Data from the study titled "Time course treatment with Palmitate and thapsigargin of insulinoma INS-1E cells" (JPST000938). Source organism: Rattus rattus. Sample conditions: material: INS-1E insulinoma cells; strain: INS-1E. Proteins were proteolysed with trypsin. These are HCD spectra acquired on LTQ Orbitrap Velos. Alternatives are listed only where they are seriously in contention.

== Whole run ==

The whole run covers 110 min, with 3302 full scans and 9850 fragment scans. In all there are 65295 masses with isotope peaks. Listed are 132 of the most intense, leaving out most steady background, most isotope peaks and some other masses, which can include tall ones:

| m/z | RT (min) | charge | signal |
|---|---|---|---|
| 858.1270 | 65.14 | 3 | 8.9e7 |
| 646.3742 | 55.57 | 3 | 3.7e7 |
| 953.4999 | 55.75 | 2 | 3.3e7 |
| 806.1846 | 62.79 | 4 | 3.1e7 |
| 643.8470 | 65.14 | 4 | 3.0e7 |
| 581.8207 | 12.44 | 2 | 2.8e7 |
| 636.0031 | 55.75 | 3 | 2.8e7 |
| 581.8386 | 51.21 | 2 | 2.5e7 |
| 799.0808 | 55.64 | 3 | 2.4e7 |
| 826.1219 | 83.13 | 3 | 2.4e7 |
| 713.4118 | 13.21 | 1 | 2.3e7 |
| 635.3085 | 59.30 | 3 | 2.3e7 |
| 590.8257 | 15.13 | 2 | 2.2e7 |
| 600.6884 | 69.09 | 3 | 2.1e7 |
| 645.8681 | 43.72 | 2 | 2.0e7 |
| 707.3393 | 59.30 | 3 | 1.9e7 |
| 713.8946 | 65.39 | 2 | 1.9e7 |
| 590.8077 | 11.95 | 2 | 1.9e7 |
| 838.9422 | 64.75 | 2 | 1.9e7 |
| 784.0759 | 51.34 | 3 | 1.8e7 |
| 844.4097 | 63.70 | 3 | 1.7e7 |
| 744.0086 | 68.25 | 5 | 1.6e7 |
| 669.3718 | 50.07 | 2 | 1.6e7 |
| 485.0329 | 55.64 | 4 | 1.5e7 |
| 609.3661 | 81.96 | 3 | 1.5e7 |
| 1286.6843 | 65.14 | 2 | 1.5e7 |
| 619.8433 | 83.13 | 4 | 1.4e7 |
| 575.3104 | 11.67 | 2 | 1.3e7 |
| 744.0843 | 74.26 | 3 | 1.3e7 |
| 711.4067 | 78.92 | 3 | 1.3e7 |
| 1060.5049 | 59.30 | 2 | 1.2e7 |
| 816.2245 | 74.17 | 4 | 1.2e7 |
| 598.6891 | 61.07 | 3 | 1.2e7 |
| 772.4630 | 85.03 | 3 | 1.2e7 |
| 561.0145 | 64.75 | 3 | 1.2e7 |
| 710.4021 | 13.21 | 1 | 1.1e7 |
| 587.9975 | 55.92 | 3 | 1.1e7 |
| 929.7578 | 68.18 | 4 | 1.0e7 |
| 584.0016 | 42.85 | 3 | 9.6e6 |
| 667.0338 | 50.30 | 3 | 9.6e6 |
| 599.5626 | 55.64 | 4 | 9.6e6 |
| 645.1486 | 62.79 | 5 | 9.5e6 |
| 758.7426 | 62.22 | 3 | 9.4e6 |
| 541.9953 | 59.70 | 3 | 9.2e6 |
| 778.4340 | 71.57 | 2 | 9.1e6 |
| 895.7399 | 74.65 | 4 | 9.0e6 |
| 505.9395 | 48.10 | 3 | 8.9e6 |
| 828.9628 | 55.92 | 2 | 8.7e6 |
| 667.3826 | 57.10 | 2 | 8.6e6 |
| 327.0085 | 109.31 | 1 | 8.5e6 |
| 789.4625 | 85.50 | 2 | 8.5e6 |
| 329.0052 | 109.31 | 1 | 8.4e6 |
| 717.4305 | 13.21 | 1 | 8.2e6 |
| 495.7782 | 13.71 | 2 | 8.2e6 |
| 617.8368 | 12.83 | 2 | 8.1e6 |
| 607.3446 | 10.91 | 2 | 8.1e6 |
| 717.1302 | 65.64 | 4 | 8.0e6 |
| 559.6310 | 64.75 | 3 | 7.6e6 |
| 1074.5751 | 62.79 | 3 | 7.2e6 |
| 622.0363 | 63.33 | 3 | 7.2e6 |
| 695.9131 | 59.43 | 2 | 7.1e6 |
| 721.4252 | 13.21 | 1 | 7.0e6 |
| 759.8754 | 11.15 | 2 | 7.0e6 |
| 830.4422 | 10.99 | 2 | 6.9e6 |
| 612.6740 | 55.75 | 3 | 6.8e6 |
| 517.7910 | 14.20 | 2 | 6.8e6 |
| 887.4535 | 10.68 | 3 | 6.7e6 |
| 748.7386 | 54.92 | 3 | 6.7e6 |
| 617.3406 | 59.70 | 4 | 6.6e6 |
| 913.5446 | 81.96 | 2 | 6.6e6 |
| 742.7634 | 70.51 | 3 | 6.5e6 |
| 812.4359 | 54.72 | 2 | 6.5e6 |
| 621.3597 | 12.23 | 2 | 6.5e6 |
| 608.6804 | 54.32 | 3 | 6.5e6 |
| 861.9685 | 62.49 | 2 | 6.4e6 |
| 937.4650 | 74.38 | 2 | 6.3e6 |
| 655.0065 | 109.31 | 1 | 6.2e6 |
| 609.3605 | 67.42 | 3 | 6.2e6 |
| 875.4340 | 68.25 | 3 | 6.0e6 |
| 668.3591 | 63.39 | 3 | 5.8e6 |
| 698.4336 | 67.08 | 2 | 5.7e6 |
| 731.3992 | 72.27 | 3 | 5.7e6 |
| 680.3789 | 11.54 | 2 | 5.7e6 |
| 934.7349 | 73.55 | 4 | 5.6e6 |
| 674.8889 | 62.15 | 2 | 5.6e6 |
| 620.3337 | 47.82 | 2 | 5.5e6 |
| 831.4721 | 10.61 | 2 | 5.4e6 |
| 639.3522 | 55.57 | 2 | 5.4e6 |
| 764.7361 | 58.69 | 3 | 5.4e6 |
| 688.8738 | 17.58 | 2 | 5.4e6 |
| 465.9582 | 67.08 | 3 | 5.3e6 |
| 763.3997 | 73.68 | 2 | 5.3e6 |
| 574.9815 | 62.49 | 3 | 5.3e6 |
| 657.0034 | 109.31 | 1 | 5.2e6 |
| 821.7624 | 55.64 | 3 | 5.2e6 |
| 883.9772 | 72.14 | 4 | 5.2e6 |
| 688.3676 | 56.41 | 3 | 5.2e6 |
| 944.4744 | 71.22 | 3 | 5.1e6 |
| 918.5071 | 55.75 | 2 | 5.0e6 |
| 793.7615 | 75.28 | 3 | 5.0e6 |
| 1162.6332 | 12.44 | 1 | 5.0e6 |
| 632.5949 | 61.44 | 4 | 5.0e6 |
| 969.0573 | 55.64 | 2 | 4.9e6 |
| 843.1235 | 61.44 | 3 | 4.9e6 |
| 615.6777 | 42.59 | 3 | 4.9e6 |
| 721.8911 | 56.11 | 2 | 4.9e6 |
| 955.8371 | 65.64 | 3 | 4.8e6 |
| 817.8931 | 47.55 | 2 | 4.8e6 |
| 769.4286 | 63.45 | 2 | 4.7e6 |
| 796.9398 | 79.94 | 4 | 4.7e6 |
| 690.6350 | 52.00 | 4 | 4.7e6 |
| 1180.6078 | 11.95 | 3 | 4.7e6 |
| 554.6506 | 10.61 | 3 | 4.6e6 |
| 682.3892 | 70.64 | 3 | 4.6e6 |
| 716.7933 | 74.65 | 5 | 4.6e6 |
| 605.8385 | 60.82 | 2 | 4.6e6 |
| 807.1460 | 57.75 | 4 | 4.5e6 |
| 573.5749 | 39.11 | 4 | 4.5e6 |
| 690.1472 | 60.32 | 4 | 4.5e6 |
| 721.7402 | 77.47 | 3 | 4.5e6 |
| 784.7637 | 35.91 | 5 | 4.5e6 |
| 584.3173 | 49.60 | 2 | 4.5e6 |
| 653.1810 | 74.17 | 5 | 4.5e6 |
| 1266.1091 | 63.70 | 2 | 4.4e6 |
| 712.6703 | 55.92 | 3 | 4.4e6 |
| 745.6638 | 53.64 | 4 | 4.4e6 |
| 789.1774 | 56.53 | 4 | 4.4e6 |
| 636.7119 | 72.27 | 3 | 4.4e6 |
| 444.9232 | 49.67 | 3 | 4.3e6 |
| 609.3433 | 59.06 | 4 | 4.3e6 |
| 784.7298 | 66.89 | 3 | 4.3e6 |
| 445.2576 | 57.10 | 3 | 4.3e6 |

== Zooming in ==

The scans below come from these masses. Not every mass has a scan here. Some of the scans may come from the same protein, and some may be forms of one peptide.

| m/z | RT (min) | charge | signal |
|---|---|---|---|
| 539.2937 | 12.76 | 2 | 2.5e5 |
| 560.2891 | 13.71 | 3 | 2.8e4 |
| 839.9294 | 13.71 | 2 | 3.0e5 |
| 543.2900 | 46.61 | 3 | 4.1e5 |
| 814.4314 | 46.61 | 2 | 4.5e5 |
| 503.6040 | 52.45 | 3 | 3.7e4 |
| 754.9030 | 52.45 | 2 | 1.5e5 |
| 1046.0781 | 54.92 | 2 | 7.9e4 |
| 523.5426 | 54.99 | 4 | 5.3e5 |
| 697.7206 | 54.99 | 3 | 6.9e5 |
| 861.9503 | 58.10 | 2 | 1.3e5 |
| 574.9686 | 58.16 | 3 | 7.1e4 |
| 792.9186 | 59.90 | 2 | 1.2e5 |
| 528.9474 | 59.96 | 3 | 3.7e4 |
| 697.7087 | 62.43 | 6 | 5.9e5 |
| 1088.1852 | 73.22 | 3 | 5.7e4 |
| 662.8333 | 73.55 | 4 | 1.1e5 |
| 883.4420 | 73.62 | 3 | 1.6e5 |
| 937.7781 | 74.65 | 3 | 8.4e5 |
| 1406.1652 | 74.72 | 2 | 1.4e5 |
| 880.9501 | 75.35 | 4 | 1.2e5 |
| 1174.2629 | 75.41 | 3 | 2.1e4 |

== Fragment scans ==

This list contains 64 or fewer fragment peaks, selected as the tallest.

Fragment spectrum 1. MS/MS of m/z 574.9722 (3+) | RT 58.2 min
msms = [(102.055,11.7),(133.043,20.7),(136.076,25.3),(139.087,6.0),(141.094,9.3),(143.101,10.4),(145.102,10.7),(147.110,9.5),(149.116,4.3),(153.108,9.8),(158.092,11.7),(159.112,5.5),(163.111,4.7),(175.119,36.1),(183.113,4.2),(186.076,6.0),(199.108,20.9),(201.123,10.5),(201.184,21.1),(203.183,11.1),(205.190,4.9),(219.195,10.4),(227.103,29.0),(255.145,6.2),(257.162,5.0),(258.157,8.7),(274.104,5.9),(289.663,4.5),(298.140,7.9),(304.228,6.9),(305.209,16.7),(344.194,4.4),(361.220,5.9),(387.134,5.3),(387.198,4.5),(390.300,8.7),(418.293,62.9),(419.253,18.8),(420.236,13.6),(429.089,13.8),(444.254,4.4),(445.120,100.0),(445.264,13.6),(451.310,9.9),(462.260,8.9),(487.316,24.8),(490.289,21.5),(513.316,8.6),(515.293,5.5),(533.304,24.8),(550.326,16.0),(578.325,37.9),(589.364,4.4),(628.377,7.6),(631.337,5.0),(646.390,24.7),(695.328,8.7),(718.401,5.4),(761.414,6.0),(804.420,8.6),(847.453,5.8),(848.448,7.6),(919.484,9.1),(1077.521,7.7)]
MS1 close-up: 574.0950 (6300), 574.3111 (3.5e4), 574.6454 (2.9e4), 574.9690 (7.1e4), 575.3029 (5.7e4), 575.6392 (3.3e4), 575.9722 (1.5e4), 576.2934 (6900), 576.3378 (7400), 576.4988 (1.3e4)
Top hit: (itraq8)-LC(cam)PEASDIATSVR 99%
Labelled peaks: 102.055 [Imm-E], 133.043 [Imm-C(cam)], 158.092 [y1-NH3], 175.119 [y1], 257.162 [y2-NH3], 274.104 [internal ASD], 298.140 [internal PEA], 305.209 [tag ion], 344.194 [y3-NH3], 361.220 [y3], 387.134 [internal C(cam)PE], 390.300 [a1], 418.293 [b1], 444.254 [y4-H2O], 462.260 [y4], 515.293 [y5-H2O], 533.304 [y5], 550.326 [a2], 578.325 [b2], 628.377 [y6-H2O], 646.390 [y6], 761.414 [y7], 804.420 [b4], 848.448 [y8], 919.484 [y9], 1077.521 [b7]

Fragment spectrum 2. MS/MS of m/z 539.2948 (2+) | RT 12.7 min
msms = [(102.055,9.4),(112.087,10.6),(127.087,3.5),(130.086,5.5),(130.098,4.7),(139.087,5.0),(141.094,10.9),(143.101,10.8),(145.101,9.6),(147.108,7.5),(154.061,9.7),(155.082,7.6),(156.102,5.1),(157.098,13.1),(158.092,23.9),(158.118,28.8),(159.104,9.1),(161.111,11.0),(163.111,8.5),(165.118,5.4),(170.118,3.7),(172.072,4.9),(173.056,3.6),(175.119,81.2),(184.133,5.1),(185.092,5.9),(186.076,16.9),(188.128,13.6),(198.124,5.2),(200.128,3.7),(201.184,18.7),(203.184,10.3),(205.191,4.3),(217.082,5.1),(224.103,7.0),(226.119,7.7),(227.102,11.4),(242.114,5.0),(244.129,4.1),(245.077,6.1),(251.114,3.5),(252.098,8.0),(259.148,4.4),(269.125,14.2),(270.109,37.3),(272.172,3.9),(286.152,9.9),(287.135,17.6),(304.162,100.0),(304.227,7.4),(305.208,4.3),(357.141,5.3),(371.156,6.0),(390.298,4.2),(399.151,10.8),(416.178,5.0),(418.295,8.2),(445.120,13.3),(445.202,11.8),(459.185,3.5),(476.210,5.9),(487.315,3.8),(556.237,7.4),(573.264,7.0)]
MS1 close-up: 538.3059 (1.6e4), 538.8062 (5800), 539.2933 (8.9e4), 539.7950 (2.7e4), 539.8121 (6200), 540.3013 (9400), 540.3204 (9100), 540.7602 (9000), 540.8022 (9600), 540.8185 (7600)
Top hit: (itraq8)-ISPGDER 90%
Labelled peaks: 102.055 [Imm-E], 112.087 [Imm-R-NH3], 158.092 [y1-NH3], 175.119 [y1], 224.103 [internal SPG-H2O], 242.114 [internal SPG], 270.109 [internal PGD], 286.152 [y2-H2O], 287.135 [y5^2+], 304.162 [y2], 305.208 [tag ion], 357.141 [internal SPGD], 390.298 [a1], 399.151 [internal PGDE], 418.295 [b1], 459.185 [y4-NH3], 476.210 [y4], 487.315 [b2-H2O], 556.237 [y5-NH3], 573.264 [y5]

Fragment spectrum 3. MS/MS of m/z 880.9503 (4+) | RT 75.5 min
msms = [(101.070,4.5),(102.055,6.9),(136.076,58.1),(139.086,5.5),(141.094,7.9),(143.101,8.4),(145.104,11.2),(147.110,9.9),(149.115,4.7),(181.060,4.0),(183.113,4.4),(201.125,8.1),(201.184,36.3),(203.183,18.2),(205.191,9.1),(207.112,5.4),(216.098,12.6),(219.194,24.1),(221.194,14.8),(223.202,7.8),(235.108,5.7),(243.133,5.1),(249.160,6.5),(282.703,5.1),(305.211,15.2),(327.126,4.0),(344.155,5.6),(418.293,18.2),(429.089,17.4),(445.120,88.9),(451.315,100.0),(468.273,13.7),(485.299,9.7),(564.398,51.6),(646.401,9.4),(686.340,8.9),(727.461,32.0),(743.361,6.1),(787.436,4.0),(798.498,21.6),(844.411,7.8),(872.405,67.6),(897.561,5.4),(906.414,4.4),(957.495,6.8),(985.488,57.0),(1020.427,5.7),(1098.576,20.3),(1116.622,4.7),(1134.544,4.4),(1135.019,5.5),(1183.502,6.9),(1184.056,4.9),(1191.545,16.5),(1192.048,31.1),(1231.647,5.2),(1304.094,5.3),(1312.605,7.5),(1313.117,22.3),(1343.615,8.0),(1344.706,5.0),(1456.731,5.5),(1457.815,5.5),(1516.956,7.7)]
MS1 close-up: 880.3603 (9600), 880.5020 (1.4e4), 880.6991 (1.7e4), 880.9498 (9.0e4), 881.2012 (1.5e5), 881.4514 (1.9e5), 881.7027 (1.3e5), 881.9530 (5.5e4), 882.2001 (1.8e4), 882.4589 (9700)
Top hit: (itraq8)-YW(diox)GEIISQQYNYDRDNIEVAYLK(itraq8) 90%
Labelled peaks: 101.070 [Imm-Q], 102.055 [Imm-E], 136.076 [Imm-Y], 183.113 [internal IS-H2O], 201.125 [internal IS], 207.112 [internal AY-CO], 216.098 [internal SQ], 235.108 [internal AY], 243.133 [internal EI], 282.703 [y2^2+], 305.211 [tag ion], 344.155 [internal SQQ], 451.315 [y1], 468.273 [b1], 564.398 [y2], 686.340 [b2], 727.461 [y3], 743.361 [b3], 798.498 [y4], 844.411 [a4], 872.405 [b4], 897.561 [y5], 957.495 [a5], 985.488 [b5], 1098.576 [b6], 1191.545 [b16^2+], 1192.048 [b16^2+ 13C], 1304.094 [b18-NH3^2+], 1312.605 [b18^2+], 1313.117 [b18^2+ 13C]

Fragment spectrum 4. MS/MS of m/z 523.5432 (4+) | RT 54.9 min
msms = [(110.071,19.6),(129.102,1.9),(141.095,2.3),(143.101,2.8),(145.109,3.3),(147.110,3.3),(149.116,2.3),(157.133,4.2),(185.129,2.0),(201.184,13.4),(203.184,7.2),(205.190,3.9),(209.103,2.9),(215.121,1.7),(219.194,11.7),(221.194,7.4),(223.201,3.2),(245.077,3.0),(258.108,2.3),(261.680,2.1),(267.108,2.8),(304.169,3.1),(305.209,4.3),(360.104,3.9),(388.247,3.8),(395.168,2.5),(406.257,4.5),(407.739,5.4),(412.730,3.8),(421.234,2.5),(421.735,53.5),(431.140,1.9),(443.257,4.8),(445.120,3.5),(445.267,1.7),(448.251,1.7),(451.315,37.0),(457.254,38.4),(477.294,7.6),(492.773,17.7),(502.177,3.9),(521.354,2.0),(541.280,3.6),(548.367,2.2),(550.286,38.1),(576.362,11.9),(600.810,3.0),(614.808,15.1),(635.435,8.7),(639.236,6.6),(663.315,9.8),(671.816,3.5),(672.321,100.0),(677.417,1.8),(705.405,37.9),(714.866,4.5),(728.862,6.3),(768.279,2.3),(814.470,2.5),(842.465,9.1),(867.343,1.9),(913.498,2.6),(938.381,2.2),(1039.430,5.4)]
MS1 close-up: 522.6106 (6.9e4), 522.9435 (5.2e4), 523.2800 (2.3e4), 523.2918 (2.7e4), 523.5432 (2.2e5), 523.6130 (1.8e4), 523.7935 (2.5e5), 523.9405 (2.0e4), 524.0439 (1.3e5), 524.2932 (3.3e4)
Top hit: (itraq8)-TAVEHAADEDILAK(itraq8) 99%
Labelled peaks: 110.071 [Imm-H], 157.133 [internal LA-CO], 185.129 [internal LA], 209.103 [internal HA], 245.077 [internal DE], 258.108 [internal AAD], 261.680 [y2^2+], 267.108 [internal EH], 305.209 [tag ion], 360.104 [internal DED], 395.168 [internal HAAD], 406.257 [b1], 412.730 [b5-H2O^2+], 421.735 [b5^2+], 431.140 [internal ADED], 448.251 [b6-H2O^2+], 451.315 [y1], 457.254 [b6^2+], 477.294 [b2], 492.773 [b7^2+], 541.280 [b8-H2O^2+], 548.367 [a3], 550.286 [b8^2+], 576.362 [b3], 614.808 [b9^2+], 635.435 [y3], 663.315 [b10-H2O^2+], 672.321 [b10^2+], 677.417 [a4], 705.405 [b4], 728.862 [b11^2+], 814.470 [a5], 842.465 [b5], 913.498 [b6]

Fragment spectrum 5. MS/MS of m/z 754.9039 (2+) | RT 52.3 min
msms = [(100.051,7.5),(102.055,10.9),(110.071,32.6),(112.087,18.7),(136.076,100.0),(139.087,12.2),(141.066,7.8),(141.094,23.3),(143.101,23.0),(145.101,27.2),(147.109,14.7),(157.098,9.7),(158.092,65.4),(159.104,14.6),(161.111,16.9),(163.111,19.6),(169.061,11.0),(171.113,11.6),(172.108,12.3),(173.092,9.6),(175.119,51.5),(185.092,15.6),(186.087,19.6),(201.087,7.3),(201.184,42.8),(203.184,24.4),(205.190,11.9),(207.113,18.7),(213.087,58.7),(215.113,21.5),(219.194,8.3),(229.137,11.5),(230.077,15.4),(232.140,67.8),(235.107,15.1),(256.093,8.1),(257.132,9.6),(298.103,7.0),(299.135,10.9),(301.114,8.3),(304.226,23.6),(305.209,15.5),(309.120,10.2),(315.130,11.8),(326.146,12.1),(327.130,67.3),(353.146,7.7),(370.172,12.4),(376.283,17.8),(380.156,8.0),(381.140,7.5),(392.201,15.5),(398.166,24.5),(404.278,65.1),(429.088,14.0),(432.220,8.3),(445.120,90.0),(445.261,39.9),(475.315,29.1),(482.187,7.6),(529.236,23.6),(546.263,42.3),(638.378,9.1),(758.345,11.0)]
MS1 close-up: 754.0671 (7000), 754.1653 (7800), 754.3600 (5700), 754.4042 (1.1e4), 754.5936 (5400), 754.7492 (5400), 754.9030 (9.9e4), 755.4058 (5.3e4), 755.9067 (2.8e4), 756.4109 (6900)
Top hit: (itraq8)-VAYLPDNAEGR 99%
Labelled peaks: 102.055 [Imm-E], 112.087 [Imm-R-NH3], 136.076 [Imm-Y], 158.092 [y1-NH3], 175.119 [y1], 215.113 [y2-NH3], 232.140 [y2], 301.114 [internal DNA], 305.209 [tag ion], 315.130 [internal NAE], 327.130 [internal PDN], 376.283 [a1], 398.166 [internal PDNA], 404.278 [b1], 432.220 [y4], 475.315 [b2], 529.236 [y5-NH3], 546.263 [y5], 638.378 [b3], 758.345 [y7]

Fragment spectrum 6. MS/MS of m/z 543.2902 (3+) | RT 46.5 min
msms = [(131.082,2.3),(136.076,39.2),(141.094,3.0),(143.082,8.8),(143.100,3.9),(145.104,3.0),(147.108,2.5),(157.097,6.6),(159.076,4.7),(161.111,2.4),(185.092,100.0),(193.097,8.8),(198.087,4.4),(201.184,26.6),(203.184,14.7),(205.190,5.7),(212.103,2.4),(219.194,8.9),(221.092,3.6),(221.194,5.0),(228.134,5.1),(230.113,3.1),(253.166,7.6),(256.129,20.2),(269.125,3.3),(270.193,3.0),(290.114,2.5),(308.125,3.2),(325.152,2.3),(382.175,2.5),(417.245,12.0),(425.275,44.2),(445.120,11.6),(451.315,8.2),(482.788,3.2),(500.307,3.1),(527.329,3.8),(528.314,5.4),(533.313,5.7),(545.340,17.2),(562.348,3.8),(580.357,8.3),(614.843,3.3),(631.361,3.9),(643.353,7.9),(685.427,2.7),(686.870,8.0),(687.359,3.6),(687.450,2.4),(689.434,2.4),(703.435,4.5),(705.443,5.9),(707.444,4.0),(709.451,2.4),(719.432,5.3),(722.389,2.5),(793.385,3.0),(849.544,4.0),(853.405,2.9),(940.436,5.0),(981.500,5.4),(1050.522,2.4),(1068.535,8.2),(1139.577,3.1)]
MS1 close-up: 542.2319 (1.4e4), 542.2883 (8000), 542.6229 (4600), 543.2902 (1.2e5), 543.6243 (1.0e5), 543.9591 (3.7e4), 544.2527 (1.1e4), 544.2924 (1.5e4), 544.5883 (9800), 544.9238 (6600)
Top hit: (ac)-AAASGYTDLREK(itraq8) 99%
Labelled peaks: 131.082 [internal AS-CO], 136.076 [Imm-Y], 143.082 [internal AA], 157.097 [a2], 159.076 [internal AS], 185.092 [b2], 193.097 [internal GY-CO], 212.103 [internal AAS-H2O], 221.092 [internal GY], 228.134 [a3], 230.113 [internal AAS], 256.129 [b3], 270.193 [internal LR], 290.114 [internal SGY-H2O], 308.125 [internal SGY], 325.152 [b4-H2O], 382.175 [b5-H2O], 425.275 [y4^2+], 451.315 [y1], 482.788 [y5^2+], 533.313 [y6^2+], 562.348 [y2-H2O], 580.357 [y2], 614.843 [y7^2+], 643.353 [y8^2+], 686.870 [y9^2+], 719.432 [y3-NH3], 722.389 [y10^2+], 849.544 [y4]

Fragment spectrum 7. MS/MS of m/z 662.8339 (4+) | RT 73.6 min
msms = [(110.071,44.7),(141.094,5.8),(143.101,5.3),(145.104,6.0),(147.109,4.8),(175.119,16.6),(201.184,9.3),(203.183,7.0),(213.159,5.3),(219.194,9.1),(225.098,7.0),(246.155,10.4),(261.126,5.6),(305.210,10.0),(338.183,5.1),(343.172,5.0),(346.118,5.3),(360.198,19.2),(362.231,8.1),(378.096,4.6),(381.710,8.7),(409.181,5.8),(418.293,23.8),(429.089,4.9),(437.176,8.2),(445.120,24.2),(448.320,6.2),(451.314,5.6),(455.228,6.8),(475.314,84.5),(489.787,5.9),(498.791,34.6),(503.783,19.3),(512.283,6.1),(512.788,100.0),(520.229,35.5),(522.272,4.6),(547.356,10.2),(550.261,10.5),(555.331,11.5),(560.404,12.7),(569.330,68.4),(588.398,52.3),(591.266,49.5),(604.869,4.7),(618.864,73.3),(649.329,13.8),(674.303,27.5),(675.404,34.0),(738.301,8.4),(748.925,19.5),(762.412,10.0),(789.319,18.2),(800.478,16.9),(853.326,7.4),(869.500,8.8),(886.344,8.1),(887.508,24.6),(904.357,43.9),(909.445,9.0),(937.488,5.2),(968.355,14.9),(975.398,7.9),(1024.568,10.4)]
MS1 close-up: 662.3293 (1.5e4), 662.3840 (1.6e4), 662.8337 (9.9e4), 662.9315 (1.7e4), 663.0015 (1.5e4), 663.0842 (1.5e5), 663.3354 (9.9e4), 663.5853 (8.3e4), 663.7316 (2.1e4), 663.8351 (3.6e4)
Top hit: (itraq8)-LGIPDSHIVLM(ox)LADDM(ox)AC(cam)NAR 99%
Labelled peaks: 110.071 [Imm-H], 175.119 [y1], 213.159 [internal IV], 225.098 [internal SH], 246.155 [y2], 261.126 [internal LM(ox)], 305.210 [tag ion], 338.183 [internal SHI], 343.172 [y3-NH3], 346.118 [internal AC(cam)N], 360.198 [y3], 378.096 [internal DDM(ox)], 418.293 [b1], 437.176 [internal PDSH], 475.314 [b2], 503.783 [b7-H2O^2+], 512.788 [b7^2+], 520.229 [y4], 550.261 [internal PDSHI], 560.404 [a3], 569.330 [b8^2+], 588.398 [b3], 591.266 [y5], 618.864 [b9^2+], 649.329 [internal PDSHIV], 674.303 [y6-CH4SO], 675.404 [b10^2+], 738.301 [y6], 748.925 [b11^2+], 789.319 [y7-CH4SO], 800.478 [b5], 853.326 [y7], 869.500 [b6-H2O], 887.508 [b6], 904.357 [y8-CH4SO], 968.355 [y8], 975.398 [y9-CH4SO], 1024.568 [b7]

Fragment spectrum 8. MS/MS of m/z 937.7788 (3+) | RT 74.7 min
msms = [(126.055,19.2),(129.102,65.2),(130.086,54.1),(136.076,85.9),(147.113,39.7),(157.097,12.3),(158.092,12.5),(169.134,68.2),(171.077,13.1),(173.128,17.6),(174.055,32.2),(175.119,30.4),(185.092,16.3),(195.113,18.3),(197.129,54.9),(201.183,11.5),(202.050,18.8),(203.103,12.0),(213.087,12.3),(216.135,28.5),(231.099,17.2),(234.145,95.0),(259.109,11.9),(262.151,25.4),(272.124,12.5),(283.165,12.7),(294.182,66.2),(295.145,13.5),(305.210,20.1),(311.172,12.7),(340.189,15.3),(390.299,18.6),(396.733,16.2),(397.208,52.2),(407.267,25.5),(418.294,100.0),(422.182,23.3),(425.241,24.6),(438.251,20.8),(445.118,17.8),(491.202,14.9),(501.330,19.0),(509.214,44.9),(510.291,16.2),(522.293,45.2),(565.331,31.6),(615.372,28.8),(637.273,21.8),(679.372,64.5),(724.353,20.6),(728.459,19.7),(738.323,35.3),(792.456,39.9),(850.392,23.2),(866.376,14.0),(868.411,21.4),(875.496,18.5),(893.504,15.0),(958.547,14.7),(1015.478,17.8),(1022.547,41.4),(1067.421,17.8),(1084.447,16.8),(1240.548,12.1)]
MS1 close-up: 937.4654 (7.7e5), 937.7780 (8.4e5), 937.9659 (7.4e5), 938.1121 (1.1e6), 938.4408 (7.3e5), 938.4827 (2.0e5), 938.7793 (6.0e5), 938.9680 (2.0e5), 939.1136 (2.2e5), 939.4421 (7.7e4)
Top hit: (itraq8)-IM(ox)NLTEFSTVDGVW(diox)QTQSC(cam)SR 90%
Labelled peaks: 158.092 [y1-NH3], 175.119 [y1], 262.151 [y2], 272.124 [internal VDG], 305.210 [tag ion], 390.299 [a1], 418.294 [b1], 422.182 [y3], 491.202 [y4-H2O], 501.330 [b2-CH4SO], 509.214 [y4], 565.331 [b2], 615.372 [b3-CH4SO], 637.273 [y5], 679.372 [b3], 728.459 [b4-CH4SO], 738.323 [y6], 792.456 [b4], 866.376 [y7], 875.496 [b5-H2O], 893.504 [b5], 958.547 [b6-CH4SO], 1022.547 [b6], 1067.421 [y8-NH3], 1084.447 [y8], 1240.548 [y10]

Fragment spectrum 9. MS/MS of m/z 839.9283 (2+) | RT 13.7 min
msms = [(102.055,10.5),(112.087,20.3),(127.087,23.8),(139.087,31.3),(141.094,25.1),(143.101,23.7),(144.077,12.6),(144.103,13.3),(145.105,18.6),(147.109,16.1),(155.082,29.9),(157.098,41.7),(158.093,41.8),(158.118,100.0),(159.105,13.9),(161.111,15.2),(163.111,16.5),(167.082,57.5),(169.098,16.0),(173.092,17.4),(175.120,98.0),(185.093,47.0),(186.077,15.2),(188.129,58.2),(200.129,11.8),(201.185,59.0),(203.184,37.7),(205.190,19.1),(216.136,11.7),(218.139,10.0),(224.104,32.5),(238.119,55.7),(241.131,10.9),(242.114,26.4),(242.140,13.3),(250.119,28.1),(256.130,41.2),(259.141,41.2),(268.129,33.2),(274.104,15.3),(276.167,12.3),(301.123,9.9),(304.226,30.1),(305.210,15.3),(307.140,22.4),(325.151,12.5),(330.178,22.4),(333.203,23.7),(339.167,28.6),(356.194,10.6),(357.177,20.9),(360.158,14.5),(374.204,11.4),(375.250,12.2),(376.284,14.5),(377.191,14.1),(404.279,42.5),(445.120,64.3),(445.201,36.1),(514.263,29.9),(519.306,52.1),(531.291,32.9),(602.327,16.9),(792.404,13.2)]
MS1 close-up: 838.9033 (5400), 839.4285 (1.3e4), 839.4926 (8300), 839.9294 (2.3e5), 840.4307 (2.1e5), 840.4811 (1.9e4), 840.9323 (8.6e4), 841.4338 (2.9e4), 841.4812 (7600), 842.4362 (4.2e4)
Top hit: (itraq8)-VDSEGPSTAPSATR 99%
Labelled peaks: 102.055 [Imm-E], 112.087 [Imm-R-NH3], 158.093 [y1-NH3], 175.120 [y1], 224.104 [internal GPS-H2O], 238.119 [internal APS-H2O], 242.114 [internal GPS], 256.130 [internal APS], 259.141 [y2-NH3], 274.104 [internal SEG], 276.167 [y2], 305.210 [tag ion], 330.178 [y3-NH3], 357.177 [internal PSTA], 376.284 [a1], 404.279 [b1], 514.263 [y5-NH3], 519.306 [b2], 531.291 [y5], 602.327 [y6], 792.404 [b5]

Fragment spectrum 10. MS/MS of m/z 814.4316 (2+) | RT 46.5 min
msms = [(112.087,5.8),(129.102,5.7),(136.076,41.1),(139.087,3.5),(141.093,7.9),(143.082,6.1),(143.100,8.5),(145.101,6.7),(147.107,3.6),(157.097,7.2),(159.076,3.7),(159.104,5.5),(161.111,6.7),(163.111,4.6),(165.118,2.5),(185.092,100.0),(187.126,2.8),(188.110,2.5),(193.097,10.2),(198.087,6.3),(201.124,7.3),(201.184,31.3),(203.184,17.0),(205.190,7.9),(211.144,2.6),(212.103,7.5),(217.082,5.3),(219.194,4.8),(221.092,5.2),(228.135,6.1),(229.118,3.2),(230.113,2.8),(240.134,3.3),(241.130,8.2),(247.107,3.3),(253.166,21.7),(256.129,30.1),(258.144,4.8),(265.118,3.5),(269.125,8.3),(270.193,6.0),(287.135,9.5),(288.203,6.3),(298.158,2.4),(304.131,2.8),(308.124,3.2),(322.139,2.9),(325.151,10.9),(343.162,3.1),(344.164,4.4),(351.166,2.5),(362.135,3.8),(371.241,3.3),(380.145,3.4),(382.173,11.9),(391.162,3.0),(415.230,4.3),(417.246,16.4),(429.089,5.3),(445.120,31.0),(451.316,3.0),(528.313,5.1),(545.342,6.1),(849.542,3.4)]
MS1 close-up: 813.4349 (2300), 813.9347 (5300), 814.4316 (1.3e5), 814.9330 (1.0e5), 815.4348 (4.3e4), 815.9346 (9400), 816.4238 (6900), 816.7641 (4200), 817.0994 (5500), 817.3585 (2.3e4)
The same neutral mass as scan 6, at another charge and at about the same time. The peaks in common include scan 6's b2, b3, y1 and y4.
Top hit: (ac)-AAASGYTDLREK(itraq8) 90%
Labelled peaks: 112.087 [Imm-R-NH3], 136.076 [Imm-Y], 157.097 [a2], 185.092 [b2], 212.103 [internal AAS-H2O], 228.135 [a3], 230.113 [internal AAS], 256.129 [b3], 287.135 [internal AASG], 304.131 [internal GYT-H2O], 308.124 [internal SGY], 322.139 [internal GYT], 325.151 [b4-H2O], 343.162 [b4], 362.135 [internal YTD-H2O], 380.145 [internal YTD], 382.173 [b5-H2O], 451.316 [y1], 849.542 [y4]

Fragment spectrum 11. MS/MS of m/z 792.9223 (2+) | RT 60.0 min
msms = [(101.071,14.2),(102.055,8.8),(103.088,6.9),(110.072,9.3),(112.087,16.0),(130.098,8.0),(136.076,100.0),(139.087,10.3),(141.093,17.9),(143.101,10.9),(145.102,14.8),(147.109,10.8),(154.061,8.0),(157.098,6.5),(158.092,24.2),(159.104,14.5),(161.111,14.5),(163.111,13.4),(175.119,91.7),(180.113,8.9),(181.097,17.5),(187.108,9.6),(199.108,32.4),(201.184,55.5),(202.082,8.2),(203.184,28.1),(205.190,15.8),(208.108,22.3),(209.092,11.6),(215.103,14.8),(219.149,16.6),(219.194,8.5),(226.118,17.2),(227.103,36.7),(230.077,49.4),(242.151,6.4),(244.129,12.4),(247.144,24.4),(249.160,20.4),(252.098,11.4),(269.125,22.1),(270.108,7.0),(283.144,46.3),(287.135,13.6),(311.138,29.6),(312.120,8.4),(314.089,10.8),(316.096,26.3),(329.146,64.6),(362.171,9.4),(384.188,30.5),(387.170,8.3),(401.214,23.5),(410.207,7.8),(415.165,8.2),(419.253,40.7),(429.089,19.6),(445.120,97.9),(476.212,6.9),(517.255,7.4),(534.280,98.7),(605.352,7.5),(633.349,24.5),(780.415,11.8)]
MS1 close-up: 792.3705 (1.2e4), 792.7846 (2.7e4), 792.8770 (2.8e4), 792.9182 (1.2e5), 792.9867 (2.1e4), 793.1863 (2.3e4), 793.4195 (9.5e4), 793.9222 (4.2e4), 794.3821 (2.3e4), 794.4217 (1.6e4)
Top hit: (itraq8)-NDVFYLQPER 90%
Labelled peaks: 101.071 [Imm-Q], 102.055 [Imm-E], 112.087 [Imm-R-NH3], 136.076 [Imm-Y], 158.092 [y1-NH3], 175.119 [y1], 287.135 [y2-NH3], 362.171 [internal DVF], 384.188 [y3-NH3], 401.214 [y3], 410.207 [internal VFY], 419.253 [b1], 517.255 [b2-NH3], 534.280 [b2], 605.352 [a3], 633.349 [b3], 780.415 [b4]

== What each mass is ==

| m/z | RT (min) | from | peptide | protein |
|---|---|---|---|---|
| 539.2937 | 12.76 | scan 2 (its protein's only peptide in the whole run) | (itraq8)-ISPGDER | Npdc1 (rests on one peptide) |
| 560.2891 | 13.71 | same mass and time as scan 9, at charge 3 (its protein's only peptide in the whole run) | (itraq8)-VDSEGPSTAPSATR | Mmtag2 (rests on one peptide) |
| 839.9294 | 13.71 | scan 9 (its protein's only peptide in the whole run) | (itraq8)-VDSEGPSTAPSATR | Mmtag2 (rests on one peptide) |
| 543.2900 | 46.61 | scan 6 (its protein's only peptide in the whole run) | (ac)-AAASGYTDLREK(itraq8) | Alkbh5 (rests on one peptide) |
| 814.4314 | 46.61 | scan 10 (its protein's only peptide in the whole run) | (ac)-AAASGYTDLREK(itraq8) | Alkbh5 (rests on one peptide) |
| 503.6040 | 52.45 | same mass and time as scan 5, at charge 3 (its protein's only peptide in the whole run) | (itraq8)-VAYLPDNAEGR | Dtx3l (rests on one peptide) |
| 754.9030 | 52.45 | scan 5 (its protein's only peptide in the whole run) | (itraq8)-VAYLPDNAEGR | Dtx3l (rests on one peptide) |
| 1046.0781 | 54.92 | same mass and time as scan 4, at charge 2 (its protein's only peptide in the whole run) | (itraq8)-TAVEHAADEDILAK(itraq8) | Lrba (rests on one peptide) |
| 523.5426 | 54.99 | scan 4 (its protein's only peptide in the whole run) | (itraq8)-TAVEHAADEDILAK(itraq8) | Lrba (rests on one peptide) |
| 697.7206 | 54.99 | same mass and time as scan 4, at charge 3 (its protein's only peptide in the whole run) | (itraq8)-TAVEHAADEDILAK(itraq8) | Lrba (rests on one peptide) |
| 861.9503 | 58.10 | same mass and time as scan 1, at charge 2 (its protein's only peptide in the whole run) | (itraq8)-LC(cam)PEASDIATSVR | Rufy1 (rests on one peptide) |
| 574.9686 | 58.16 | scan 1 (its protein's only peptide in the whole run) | (itraq8)-LC(cam)PEASDIATSVR | Rufy1 (rests on one peptide) |
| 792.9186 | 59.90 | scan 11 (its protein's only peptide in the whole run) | (itraq8)-NDVFYLQPER | Zmym3 (rests on one peptide) |
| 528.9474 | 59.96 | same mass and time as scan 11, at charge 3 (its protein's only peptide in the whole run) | (itraq8)-NDVFYLQPER | Zmym3 (rests on one peptide) |
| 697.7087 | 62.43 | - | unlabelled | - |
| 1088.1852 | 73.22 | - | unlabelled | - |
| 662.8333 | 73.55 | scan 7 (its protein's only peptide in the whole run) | (itraq8)-LGIPDSHIVLM(ox)LADDM(ox)AC(cam)NAR | Pigk (rests on one peptide) |
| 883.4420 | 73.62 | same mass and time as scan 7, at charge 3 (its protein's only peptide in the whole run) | (itraq8)-LGIPDSHIVLM(ox)LADDM(ox)AC(cam)NAR | Pigk (rests on one peptide) |
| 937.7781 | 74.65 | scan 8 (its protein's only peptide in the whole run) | (itraq8)-IM(ox)NLTEFSTVDGVW(diox)QTQSC(cam)SR | Sphkap (rests on one peptide) |
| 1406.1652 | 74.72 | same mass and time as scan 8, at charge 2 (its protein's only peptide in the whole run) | (itraq8)-IM(ox)NLTEFSTVDGVW(diox)QTQSC(cam)SR | Sphkap (rests on one peptide) |
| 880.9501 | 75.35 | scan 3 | (itraq8)-YW(diox)GEIISQQYNYDRDNIEVAYLK(itraq8) | Ide |
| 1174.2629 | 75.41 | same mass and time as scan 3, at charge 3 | (itraq8)-YW(diox)GEIISQQYNYDRDNIEVAYLK(itraq8) | Ide |